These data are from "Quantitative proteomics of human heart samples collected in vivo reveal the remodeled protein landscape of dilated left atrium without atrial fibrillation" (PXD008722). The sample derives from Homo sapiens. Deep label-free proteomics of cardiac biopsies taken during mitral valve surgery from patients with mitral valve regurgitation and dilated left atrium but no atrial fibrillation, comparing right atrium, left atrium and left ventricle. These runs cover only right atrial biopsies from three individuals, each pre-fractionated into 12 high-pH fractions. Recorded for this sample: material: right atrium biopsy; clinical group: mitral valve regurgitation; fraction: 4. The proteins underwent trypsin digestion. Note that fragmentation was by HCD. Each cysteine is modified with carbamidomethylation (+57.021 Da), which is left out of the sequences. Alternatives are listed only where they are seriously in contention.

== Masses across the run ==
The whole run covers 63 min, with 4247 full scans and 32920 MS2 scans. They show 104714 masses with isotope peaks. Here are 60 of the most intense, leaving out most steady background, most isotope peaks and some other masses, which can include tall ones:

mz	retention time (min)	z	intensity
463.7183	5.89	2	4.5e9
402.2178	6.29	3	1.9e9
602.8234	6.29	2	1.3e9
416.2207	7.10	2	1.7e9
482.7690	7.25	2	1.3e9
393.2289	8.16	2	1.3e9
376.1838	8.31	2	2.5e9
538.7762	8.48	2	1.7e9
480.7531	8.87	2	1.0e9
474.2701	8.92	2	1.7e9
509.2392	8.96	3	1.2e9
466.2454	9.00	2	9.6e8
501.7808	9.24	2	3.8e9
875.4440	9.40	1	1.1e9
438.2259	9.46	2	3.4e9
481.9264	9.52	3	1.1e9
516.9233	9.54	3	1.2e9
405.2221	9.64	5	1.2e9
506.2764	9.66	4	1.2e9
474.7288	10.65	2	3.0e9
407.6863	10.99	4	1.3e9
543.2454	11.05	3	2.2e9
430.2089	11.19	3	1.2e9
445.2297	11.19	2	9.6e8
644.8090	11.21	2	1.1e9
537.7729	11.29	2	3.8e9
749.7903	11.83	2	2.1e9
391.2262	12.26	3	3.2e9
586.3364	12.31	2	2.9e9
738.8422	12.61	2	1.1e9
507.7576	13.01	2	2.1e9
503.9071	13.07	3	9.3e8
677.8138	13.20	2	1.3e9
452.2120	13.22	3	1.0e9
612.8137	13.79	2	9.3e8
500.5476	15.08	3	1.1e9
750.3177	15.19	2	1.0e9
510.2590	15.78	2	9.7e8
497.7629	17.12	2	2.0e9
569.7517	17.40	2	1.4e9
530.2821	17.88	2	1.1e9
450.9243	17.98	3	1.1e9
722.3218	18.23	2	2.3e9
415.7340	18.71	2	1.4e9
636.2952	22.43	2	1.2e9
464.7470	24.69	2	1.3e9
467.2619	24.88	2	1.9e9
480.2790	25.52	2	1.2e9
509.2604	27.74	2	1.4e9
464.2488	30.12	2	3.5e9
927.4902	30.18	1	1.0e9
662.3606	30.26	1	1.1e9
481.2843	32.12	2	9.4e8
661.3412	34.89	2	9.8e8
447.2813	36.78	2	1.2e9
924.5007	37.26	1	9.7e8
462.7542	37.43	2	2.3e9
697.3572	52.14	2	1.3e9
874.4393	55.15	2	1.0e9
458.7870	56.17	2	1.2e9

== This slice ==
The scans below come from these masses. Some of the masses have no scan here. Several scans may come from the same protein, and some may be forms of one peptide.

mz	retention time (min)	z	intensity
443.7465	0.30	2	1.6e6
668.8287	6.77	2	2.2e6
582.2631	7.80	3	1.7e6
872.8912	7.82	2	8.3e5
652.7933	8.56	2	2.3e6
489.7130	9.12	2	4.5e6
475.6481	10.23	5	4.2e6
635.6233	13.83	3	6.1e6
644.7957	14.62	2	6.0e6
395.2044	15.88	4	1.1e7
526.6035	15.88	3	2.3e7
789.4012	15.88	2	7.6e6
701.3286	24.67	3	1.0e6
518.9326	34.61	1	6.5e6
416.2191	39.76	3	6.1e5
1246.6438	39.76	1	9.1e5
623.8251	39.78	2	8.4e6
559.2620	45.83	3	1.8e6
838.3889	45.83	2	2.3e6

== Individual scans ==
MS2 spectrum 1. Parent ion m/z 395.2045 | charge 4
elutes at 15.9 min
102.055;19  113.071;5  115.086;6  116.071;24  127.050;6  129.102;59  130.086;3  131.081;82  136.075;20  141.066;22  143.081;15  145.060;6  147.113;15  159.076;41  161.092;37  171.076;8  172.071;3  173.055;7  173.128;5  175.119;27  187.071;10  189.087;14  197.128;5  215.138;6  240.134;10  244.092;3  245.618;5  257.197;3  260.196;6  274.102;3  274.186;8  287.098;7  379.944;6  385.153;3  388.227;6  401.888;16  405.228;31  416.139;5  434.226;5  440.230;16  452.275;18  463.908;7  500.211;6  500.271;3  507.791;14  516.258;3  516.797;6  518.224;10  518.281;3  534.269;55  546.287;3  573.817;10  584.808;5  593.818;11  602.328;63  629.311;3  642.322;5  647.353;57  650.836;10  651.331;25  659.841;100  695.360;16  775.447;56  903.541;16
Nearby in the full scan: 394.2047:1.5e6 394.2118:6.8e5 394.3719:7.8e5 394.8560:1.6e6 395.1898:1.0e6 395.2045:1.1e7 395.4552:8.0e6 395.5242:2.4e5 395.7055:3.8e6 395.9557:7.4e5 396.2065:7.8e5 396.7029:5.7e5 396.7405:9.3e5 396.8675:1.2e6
Sequence: TSADGNEKKIEMVR
Match confidence: 99%
Source protein: 14-3-3 protein gamma (YWHAG, P61981)
What each peak is: 102.055 imm E, 131.081 int(SA-CO), 141.066 int(SA-H2O), 145.060 int(DG-CO), 159.076 int(SA), 161.092 a2, 171.076 b2-H2O, 172.071 int(GN), 173.055 int(DG), 175.119 y1, 187.071 int(AD), 189.087 b2, 244.092 int(NE), 257.197 int(KK), 274.102 int(SAD), 274.186 y2, 287.098 int(DGN), 388.227 y6²⁺, 401.888 y10³⁺, 405.228 y3, 416.139 int(DGNE), 440.230 y11³⁺, 452.275 y7²⁺, 463.908 y12³⁺, 507.791 y8-H2O²⁺, 516.258 y4-H2O, 516.797 y8²⁺, 534.269 y4, 573.817 y9²⁺, 593.818 y10-NH3²⁺, 602.328 y10²⁺, 647.353 y5, 650.836 y11-H2O²⁺, 651.331 y11-NH3²⁺, 659.841 y11²⁺, 695.360 y12²⁺, 775.447 y6, 903.541 y7

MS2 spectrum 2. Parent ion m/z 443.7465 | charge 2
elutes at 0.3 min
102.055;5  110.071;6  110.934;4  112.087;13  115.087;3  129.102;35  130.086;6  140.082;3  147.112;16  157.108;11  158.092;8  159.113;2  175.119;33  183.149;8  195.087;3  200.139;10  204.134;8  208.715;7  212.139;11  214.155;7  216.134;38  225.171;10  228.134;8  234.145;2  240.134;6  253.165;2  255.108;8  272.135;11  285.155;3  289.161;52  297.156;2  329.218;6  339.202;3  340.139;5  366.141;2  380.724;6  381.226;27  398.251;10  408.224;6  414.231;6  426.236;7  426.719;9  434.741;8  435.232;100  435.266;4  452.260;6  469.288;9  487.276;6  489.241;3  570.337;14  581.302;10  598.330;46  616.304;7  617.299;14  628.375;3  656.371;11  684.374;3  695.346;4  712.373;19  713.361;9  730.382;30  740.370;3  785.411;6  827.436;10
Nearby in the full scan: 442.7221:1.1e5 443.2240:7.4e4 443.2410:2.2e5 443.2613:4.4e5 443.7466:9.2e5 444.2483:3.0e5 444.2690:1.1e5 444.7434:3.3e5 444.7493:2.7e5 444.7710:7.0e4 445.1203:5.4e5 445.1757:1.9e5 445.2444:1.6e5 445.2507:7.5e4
Sequence: RLQAENR
Match confidence: 99%
Source protein: Coiled-coil domain-containing protein 85B (CCDC85B, Q15834)
What each peak is: 102.055 imm E, 112.087 imm R-NH3, 157.108 y1-H2O, 158.092 y1-NH3, 175.119 y1, 253.165 b2-NH3, 272.135 y2-NH3, 289.161 y2, 381.226 b3-NH3, 398.251 b3, 434.741 prec-H2O²⁺, 435.232 prec-NH3²⁺, 452.260 b4-NH3, 469.288 b4, 489.241 y4, 570.337 a5, 581.302 b5-NH3, 598.330 b5, 617.299 y5, 684.374 a6, 695.346 b6-NH3, 712.373 b6, 713.361 y6-NH3, 730.382 y6

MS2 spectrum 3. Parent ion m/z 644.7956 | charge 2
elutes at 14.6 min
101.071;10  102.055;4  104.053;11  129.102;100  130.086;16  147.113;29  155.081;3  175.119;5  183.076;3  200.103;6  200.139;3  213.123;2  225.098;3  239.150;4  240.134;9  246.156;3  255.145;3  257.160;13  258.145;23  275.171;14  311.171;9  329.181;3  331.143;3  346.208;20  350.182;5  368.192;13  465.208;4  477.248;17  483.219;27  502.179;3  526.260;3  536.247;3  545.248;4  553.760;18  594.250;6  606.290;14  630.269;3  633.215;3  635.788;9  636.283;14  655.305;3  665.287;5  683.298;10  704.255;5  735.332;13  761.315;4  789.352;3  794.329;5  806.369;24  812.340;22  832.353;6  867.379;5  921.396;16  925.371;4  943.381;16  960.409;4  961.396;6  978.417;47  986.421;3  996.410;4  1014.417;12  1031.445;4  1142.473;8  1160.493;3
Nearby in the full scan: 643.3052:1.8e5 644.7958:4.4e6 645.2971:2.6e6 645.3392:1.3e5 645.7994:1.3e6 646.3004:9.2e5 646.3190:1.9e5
Sequence: [-17.0265]-QAKGDAEEMAQK
Match confidence: 99%
Source protein: Band 4.1-like protein 2 (EPB41L2, O43491)
What each peak is: 101.071 imm Q, 102.055 imm E, 104.053 imm M, 129.102 y1-H2O, 130.086 y1-NH3, 147.113 y1, 155.081 a2, 183.076 b2, 200.103 int(AQ), 200.139 int(AK), 257.160 y2-H2O, 258.145 y2-NH3, 275.171 y2, 311.171 b3, 329.181 y3-NH3, 331.143 int(MAQ), 346.208 y3, 350.182 b4-H2O, 368.192 b4, 465.208 b5-H2O, 477.248 y4, 483.219 b5, 536.247 b6-H2O, 545.248 y10-NH3²⁺, 553.760 y10²⁺, 606.290 y5, 635.788 prec-H2O²⁺, 636.283 prec-NH3²⁺, 655.305 a7, 665.287 b7-H2O, 683.298 b7, 735.332 y6, 794.329 b8-H2O, 806.369 y7, 812.340 b8, 921.396 y8, 925.371 b9-H2O, 943.381 b9, 960.409 y9-H2O, 961.396 y9-NH3, 978.417 y9, 986.421 a10, 996.410 b10-H2O, 1014.417 b10, 1142.473 b11

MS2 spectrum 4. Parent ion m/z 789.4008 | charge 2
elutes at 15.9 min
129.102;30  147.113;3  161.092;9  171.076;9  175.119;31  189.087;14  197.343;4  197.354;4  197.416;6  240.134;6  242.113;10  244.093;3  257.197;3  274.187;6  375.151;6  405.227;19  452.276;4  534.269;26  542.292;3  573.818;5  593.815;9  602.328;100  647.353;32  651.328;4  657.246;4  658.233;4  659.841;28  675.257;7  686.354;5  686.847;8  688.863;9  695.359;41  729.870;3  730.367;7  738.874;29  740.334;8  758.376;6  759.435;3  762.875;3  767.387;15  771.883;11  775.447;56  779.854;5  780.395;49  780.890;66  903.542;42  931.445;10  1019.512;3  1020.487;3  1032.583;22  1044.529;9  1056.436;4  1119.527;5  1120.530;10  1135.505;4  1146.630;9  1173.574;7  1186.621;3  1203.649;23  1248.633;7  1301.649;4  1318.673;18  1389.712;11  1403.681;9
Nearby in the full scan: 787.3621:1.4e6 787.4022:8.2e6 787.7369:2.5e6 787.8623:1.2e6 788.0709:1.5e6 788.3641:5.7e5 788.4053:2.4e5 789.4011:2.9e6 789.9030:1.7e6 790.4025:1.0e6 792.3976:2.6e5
The same neutral mass as scan 1, in a different charge state and at about the same time. The peaks in common include that scan's y5, y6, y7, y7²⁺, y9²⁺, y10²⁺, y11²⁺ and y12²⁺.
Sequence: TSADGNEKKIEMVR
Match confidence: 99%
Source protein: 14-3-3 protein gamma (YWHAG, P61981)
What each peak is: 161.092 a2, 171.076 b2-H2O, 175.119 y1, 189.087 b2, 242.113 b3-H2O, 244.093 int(NE), 257.197 int(KK), 274.187 y2, 375.151 b4, 405.227 y3, 452.276 y7²⁺, 534.269 y4, 573.818 y9²⁺, 593.815 y10-NH3²⁺, 602.328 y10²⁺, 647.353 y5, 651.328 y11-NH3²⁺, 657.246 b7-H2O, 658.233 b7-NH3, 659.841 y11²⁺, 675.257 b7, 686.354 y12-H2O²⁺, 686.847 y12-NH3²⁺, 695.359 y12²⁺, 729.870 y13-H2O²⁺, 730.367 y13-NH3²⁺, 738.874 y13²⁺, 775.447 y6, 780.395 prec-H2O²⁺, 780.890 prec-NH3²⁺, 903.542 y7, 931.445 b9, 1032.583 y8, 1044.529 b10, 1146.630 y9, 1173.574 b11, 1186.621 y10-NH3, 1203.649 y10, 1301.649 y11-NH3, 1318.673 y11, 1389.712 y12, 1403.681 b13

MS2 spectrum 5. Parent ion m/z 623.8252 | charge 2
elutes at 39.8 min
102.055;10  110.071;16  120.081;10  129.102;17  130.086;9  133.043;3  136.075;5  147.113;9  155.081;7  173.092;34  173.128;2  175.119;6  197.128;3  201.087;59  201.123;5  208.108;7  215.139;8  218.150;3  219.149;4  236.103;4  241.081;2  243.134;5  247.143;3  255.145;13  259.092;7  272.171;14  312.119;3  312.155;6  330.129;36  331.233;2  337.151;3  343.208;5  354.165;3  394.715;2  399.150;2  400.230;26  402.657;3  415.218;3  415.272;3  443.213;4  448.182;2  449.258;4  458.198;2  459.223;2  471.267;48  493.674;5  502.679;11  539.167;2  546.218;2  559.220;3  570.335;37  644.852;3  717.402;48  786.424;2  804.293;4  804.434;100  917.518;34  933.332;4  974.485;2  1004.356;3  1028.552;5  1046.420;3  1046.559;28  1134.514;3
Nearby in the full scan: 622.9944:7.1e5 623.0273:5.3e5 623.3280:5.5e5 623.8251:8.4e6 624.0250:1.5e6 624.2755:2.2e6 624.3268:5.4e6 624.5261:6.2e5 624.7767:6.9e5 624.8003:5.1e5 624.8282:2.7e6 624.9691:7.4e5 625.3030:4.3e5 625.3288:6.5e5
Sequence: AEELSFVAGAPR
Match confidence: 99%
Source protein: Integrin alpha-7 (ITGA7, Q13683)
What each peak is: 102.055 imm E, 120.081 imm F, 173.092 a2, 173.128 int(LS-CO), 175.119 y1, 201.087 b2, 201.123 int(LS), 215.139 int(EL-CO), 219.149 int(FV-CO), 241.081 int(EE-H2O), 243.134 int(EL), 247.143 int(FV), 255.145 y2-NH3, 259.092 int(EE), 272.171 y2, 312.119 b3-H2O, 330.129 b3, 343.208 y3, 400.230 y4, 415.218 a4, 443.213 b4, 471.267 y5, 570.335 y6, 717.402 y7, 786.424 y8-H2O, 804.434 y8, 917.518 y9, 1028.552 y10-H2O, 1046.559 y10

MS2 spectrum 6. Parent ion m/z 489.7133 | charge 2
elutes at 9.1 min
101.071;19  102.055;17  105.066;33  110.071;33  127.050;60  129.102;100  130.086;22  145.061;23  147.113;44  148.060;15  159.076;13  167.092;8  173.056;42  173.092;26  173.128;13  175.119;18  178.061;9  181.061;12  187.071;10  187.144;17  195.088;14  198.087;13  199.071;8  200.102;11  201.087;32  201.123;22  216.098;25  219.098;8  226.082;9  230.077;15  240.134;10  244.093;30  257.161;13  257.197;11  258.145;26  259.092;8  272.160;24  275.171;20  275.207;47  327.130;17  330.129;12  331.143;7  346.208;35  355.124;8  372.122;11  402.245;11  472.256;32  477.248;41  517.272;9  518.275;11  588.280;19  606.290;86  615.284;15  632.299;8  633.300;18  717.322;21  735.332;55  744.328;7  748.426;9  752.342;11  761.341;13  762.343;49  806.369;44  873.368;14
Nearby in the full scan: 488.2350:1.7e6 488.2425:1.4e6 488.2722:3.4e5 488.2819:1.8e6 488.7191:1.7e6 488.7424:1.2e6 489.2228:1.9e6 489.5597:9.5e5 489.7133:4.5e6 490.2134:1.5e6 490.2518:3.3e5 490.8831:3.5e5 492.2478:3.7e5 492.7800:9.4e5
Relative to scan 3, the neutral mass is about 310.16 Da lighter. Shared peaks include scan 3's y1, y2, y3, y4, y5, y6 and y7. Shifted by that mass: that scan's b5 to 173.056 (b2 here).
Sequence: GDAEEMAQK
Match confidence: 99%
Source protein: Band 4.1-like protein 2 (EPB41L2, O43491)
What each peak is: 101.071 imm Q, 102.055 imm E, 129.102 y1-H2O, 130.086 y1-NH3, 145.061 a2, 147.113 y1, 173.056 b2, 216.098 a3, 226.082 b3-H2O, 244.093 b3, 257.161 y2-H2O, 258.145 y2-NH3, 275.171 y2, 330.129 int(AEE), 331.143 int(MAQ), 346.208 y3, 355.124 b4-H2O, 477.248 y4, 588.280 y5-H2O, 606.290 y5, 717.322 y6-H2O, 735.332 y6, 806.369 y7

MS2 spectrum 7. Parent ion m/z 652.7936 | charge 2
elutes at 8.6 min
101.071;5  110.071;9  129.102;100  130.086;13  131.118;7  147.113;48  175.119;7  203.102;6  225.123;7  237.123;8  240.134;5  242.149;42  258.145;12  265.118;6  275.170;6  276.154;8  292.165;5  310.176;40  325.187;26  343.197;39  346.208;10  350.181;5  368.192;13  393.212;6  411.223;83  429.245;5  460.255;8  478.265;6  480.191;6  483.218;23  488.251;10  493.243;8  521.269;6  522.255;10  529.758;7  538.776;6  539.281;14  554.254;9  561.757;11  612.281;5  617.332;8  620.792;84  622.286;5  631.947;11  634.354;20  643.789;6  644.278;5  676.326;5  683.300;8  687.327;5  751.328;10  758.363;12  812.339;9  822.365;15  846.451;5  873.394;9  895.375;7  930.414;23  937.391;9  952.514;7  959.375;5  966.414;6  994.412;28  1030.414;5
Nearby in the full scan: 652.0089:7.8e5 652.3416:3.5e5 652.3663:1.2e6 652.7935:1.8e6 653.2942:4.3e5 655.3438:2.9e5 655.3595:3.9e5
Relative to scan 3, this peptide measures about 16.00 Da heavier. Shared peaks include that scan's b4, b5, b7, b8, y1, y2 and y3. Moved by the same mass: that scan's b9 to 959.375, b10 to 1030.414, y4 to 493.243, y5 to 622.286, y6 to 751.328.
Sequence: [-17.0265]-QAKGDAEEM[+15.9949]AQK
Match confidence: 99%
Source protein: Band 4.1-like protein 2 (EPB41L2, O43491)
What each peak is: 101.071 imm Q, 129.102 y1-H2O, 130.086 y1-NH3, 147.113 y1, 258.145 y2-NH3, 275.170 y2, 346.208 y3, 350.181 b4-H2O, 368.192 b4, 429.245 y4-CH4SO, 480.191 b9²⁺, 483.218 b5, 493.243 y4, 529.758 y10-CH4SO²⁺, 554.254 b6, 561.757 y10²⁺, 620.792 prec-CH4SO²⁺, 622.286 y5, 643.789 prec-H2O²⁺, 644.278 prec-NH3²⁺, 683.300 b7, 687.327 y6-CH4SO, 751.328 y6, 758.363 y7-CH4SO, 812.339 b8, 822.365 y7, 873.394 y8-CH4SO, 895.375 b9-CH4SO, 930.414 y9-CH4SO, 937.391 y8, 959.375 b9, 966.414 b10-CH4SO, 994.412 y9, 1030.414 b10

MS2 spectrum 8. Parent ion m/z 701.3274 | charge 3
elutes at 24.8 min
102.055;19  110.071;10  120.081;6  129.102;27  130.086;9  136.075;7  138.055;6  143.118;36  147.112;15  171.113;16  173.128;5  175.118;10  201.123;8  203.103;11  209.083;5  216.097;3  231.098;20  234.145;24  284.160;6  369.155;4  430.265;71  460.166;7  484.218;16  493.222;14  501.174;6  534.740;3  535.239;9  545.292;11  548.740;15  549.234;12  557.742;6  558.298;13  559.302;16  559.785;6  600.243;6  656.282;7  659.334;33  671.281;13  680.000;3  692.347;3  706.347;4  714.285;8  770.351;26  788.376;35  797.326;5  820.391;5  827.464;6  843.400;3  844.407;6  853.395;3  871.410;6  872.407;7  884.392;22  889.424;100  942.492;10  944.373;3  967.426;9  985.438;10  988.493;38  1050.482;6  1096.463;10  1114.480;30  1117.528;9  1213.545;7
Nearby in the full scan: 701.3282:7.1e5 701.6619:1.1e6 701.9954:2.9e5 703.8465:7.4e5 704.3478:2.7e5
Sequence: AVSM[+15.9949]HEVNTEVTENDPVSK
Match confidence: 99%
Source protein: Sodium/calcium exchanger 1 (SLC8A1, P32418)
What each peak is: 102.055 imm E, 110.071 imm H, 129.102 y1-H2O, 130.086 y1-NH3, 143.118 a2, 147.112 y1, 171.113 b2, 173.128 int(VT-CO), 201.123 int(VT), 203.103 int(TE-CO), 216.097 int(NT), 231.098 int(TE), 234.145 y2, 284.160 int(PVS), 430.265 y4, 460.166 int(TEND), 484.218 b9-H2O²⁺, 493.222 b9²⁺, 501.174 int(SM[+15.9949]HE), 545.292 y5, 548.740 b10-H2O²⁺, 549.234 b10-NH3²⁺, 557.742 b10²⁺, 659.334 y6, 671.281 b6, 706.347 b7-CH4SO, 770.351 b7, 788.376 y7, 820.391 b8-CH4SO, 871.410 y8-H2O, 884.392 b8, 889.424 y8, 967.426 b9-H2O, 985.438 b9, 988.493 y9, 1050.482 b10-CH4SO, 1096.463 b10-H2O, 1114.480 b10, 1117.528 y10, 1213.545 b11

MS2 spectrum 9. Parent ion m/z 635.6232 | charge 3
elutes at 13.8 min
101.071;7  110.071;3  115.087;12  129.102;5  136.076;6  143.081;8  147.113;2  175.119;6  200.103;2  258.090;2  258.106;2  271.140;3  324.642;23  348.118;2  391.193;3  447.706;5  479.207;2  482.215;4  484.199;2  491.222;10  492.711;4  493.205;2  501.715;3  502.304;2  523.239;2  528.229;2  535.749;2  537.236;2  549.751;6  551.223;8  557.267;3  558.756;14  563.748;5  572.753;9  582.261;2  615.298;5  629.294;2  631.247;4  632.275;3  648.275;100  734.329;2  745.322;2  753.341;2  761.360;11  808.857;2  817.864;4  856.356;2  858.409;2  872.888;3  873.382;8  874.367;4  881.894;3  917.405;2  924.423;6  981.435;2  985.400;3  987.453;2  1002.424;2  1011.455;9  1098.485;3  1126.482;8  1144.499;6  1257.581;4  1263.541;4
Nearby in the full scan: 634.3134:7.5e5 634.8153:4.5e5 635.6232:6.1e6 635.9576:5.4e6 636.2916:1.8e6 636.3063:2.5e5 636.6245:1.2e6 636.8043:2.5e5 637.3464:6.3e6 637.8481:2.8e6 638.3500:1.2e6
Sequence: AAQENKHDSYIPCSER
Match confidence: 99%
Source protein: ARF GTPase-activating protein GIT2 (GIT2, Q14161)
What each peak is: 101.071 imm Q, 110.071 imm H, 115.087 a2, 136.076 imm Y, 143.081 b2, 175.119 y1, 200.103 int(AQ), 258.090 int(PC), 258.106 int(QE), 271.140 b3, 324.642 y5²⁺, 391.193 y3, 447.706 b8²⁺, 482.215 b9-H2O²⁺, 491.222 b9²⁺, 551.223 y4, 563.748 y9²⁺, 572.753 b10²⁺, 629.294 b11²⁺, 631.247 y5-NH3, 632.275 y10²⁺, 648.275 y5, 753.341 y12²⁺, 761.360 y6, 808.857 y13-H2O²⁺, 817.864 y13²⁺, 872.888 y14-H2O²⁺, 873.382 y14-NH3²⁺, 881.894 y14²⁺, 917.405 y15²⁺, 924.423 y7, 981.435 b9, 1011.455 y8, 1126.482 y9, 1144.499 b10, 1257.581 b11, 1263.541 y10

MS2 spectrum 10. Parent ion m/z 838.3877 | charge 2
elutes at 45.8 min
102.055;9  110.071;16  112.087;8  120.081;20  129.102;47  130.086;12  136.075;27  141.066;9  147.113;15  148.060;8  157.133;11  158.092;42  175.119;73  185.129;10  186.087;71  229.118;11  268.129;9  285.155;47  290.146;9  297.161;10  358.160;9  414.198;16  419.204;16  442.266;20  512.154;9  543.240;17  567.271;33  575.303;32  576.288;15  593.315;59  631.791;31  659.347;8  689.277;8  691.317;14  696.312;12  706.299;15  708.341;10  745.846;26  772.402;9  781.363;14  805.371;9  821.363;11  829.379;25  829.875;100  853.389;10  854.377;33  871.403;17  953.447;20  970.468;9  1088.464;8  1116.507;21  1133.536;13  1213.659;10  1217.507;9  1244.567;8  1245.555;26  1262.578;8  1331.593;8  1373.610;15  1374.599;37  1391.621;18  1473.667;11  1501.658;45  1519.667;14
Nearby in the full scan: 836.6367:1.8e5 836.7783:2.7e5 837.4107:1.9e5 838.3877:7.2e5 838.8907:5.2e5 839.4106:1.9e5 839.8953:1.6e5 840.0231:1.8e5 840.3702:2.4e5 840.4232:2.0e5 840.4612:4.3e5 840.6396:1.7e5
Sequence: NAVEEYVYDFRDR
Match confidence: 99%
Source protein: Heat shock 70 kDa protein 4L (HSPA4L, O95757)
What each peak is: 102.055 imm E, 112.087 imm R-NH3, 120.081 imm F, 136.075 imm Y, 158.092 a2, 175.119 y1, 186.087 b2, 229.118 int(VE), 268.129 b3-NH3, 285.155 b3, 290.146 y2, 358.160 int(VEE), 414.198 b4, 419.204 int(DFR), 543.240 b5, 567.271 y8²⁺, 575.303 y4-H2O, 576.288 y4-NH3, 593.315 y4, 631.791 y9²⁺, 689.277 b6-NH3, 691.317 y5-NH3, 696.312 y10²⁺, 706.299 b6, 708.341 y5, 745.846 y11²⁺, 781.363 y12²⁺, 805.371 b7, 829.379 prec-H2O²⁺, 829.875 prec-NH3²⁺, 853.389 y6-H2O, 854.377 y6-NH3, 871.403 y6, 953.447 y7-NH3, 970.468 y7, 1116.507 y8-NH3, 1133.536 y8, 1244.567 y9-H2O, 1245.555 y9-NH3, 1262.578 y9, 1373.610 y10-H2O, 1374.599 y10-NH3, 1391.621 y10, 1473.667 y11-NH3, 1501.658 b12

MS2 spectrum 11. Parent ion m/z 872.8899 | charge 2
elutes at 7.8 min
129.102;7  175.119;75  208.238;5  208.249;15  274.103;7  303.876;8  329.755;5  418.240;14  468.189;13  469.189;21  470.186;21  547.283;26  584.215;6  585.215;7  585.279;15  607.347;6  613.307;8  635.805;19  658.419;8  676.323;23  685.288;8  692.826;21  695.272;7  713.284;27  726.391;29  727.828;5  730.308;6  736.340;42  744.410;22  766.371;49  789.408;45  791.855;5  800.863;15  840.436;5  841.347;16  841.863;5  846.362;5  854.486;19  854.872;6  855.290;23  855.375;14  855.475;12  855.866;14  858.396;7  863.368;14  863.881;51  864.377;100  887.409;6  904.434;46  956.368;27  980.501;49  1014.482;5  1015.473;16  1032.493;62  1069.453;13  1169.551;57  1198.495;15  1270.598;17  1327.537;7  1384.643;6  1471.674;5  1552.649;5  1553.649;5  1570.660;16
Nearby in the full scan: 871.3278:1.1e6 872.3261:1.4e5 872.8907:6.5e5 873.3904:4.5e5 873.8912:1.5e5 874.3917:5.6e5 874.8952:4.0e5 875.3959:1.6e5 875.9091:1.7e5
Sequence: SGESNTHQDIEEKDR
Match confidence: 99%
Source protein: ATP-dependent clpX-like chaperone, mitochondrial (CLPX, O76031)
What each peak is: 175.119 y1, 274.103 b3, 418.240 y3, 547.283 y4, 585.279 y9²⁺, 635.805 y10²⁺, 676.323 y5, 685.288 a7, 692.826 y11²⁺, 695.272 b7-H2O, 713.284 b7, 727.828 y12-NH3²⁺, 736.340 y12²⁺, 789.408 y6, 791.855 y13-H2O²⁺, 800.863 y13²⁺, 841.347 b8, 863.881 prec-H2O²⁺, 864.377 prec-NH3²⁺, 887.409 y7-NH3, 904.434 y7, 956.368 b9, 1014.482 y8-H2O, 1015.473 y8-NH3, 1032.493 y8, 1069.453 b10, 1169.551 y9, 1198.495 b11, 1270.598 y10, 1327.537 b12, 1384.643 y11, 1471.674 y12, 1552.649 b14-H2O, 1553.649 b14-H2O M+1, 1570.660 b14

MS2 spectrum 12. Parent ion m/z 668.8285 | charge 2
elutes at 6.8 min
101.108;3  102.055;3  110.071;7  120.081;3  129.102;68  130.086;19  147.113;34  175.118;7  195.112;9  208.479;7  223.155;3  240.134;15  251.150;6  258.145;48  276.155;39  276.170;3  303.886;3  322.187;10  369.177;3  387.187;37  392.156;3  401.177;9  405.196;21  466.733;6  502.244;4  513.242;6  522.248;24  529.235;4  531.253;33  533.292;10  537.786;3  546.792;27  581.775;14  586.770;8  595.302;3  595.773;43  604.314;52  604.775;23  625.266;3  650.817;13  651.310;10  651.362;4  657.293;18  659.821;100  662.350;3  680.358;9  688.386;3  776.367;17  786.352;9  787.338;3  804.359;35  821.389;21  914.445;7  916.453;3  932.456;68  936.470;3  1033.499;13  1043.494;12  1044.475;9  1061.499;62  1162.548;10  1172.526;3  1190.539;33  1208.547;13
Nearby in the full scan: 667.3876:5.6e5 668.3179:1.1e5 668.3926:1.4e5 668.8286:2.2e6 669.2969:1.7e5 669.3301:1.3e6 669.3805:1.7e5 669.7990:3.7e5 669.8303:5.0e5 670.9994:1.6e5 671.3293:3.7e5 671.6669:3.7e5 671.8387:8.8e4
Sequence: EDRQQFKEEK
Match confidence: 99%
Source protein: Integrin alpha-7 (ITGA7, Q13683)
What each peak is: 101.108 imm K, 102.055 a1, 120.081 imm F, 129.102 y1-H2O, 130.086 y1-NH3, 147.113 y1, 258.145 y2-H2O, 276.155 y2, 276.170 int(FK), 387.187 y3-H2O, 401.177 b3, 405.196 y3, 466.733 b7²⁺, 522.248 b8-H2O²⁺, 529.235 b4, 531.253 b8²⁺, 533.292 y4, 537.786 y8-H2O²⁺, 546.792 y8²⁺, 586.770 b9-H2O²⁺, 595.302 y9-H2O²⁺, 595.773 b9²⁺, 657.293 b5, 659.821 prec-H2O²⁺, 662.350 y5-H2O, 680.358 y5, 776.367 a6, 786.352 b6-H2O, 787.338 b6-NH3, 804.359 b6, 914.445 b7-H2O, 932.456 b7, 936.470 y7, 1033.499 a8, 1043.494 b8-H2O, 1044.475 b8-NH3, 1061.499 b8, 1162.548 a9, 1172.526 b9-H2O, 1190.539 b9

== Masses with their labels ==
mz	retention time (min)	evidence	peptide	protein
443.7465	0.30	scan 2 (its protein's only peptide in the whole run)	RLQAENR	CCDC85B (rests on one peptide)
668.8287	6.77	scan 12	EDRQQFKEEK	ITGA7
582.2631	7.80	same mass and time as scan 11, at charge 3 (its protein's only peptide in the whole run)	SGESNTHQDIEEKDR	CLPX (rests on one peptide)
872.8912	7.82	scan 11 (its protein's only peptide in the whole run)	SGESNTHQDIEEKDR	CLPX (rests on one peptide)
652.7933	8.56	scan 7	[-17.0265]-QAKGDAEEM[+15.9949]AQK	EPB41L2
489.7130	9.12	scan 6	GDAEEMAQK	EPB41L2
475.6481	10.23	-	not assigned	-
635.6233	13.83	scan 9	AAQENKHDSYIPCSER	GIT2
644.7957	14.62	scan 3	[-17.0265]-QAKGDAEEMAQK	EPB41L2
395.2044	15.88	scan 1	TSADGNEKKIEMVR	YWHAG
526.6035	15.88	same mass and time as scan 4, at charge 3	TSADGNEKKIEMVR	YWHAG
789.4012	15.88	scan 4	TSADGNEKKIEMVR	YWHAG
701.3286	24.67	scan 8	AVSM[+15.9949]HEVNTEVTENDPVSK	SLC8A1
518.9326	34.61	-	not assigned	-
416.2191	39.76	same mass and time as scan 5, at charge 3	AEELSFVAGAPR	ITGA7
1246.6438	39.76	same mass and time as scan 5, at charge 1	AEELSFVAGAPR	ITGA7
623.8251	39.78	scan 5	AEELSFVAGAPR	ITGA7
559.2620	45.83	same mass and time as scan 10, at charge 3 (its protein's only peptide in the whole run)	NAVEEYVYDFRDR	HSPA4L (rests on one peptide)
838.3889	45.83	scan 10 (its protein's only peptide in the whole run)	NAVEEYVYDFRDR	HSPA4L (rests on one peptide)

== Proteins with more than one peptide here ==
- Scans 3, 6 and 7: 2 peptides of Band 4.1-like protein 2 (EPB41L2, O43491). These scans cover residues 124-135 of its 1005 residues.
- Scans 5 and 12: 2 peptides of Integrin alpha-7 (ITGA7, Q13683). These scans cover residues 320-331 and 1130-1139 of its 1181 residues.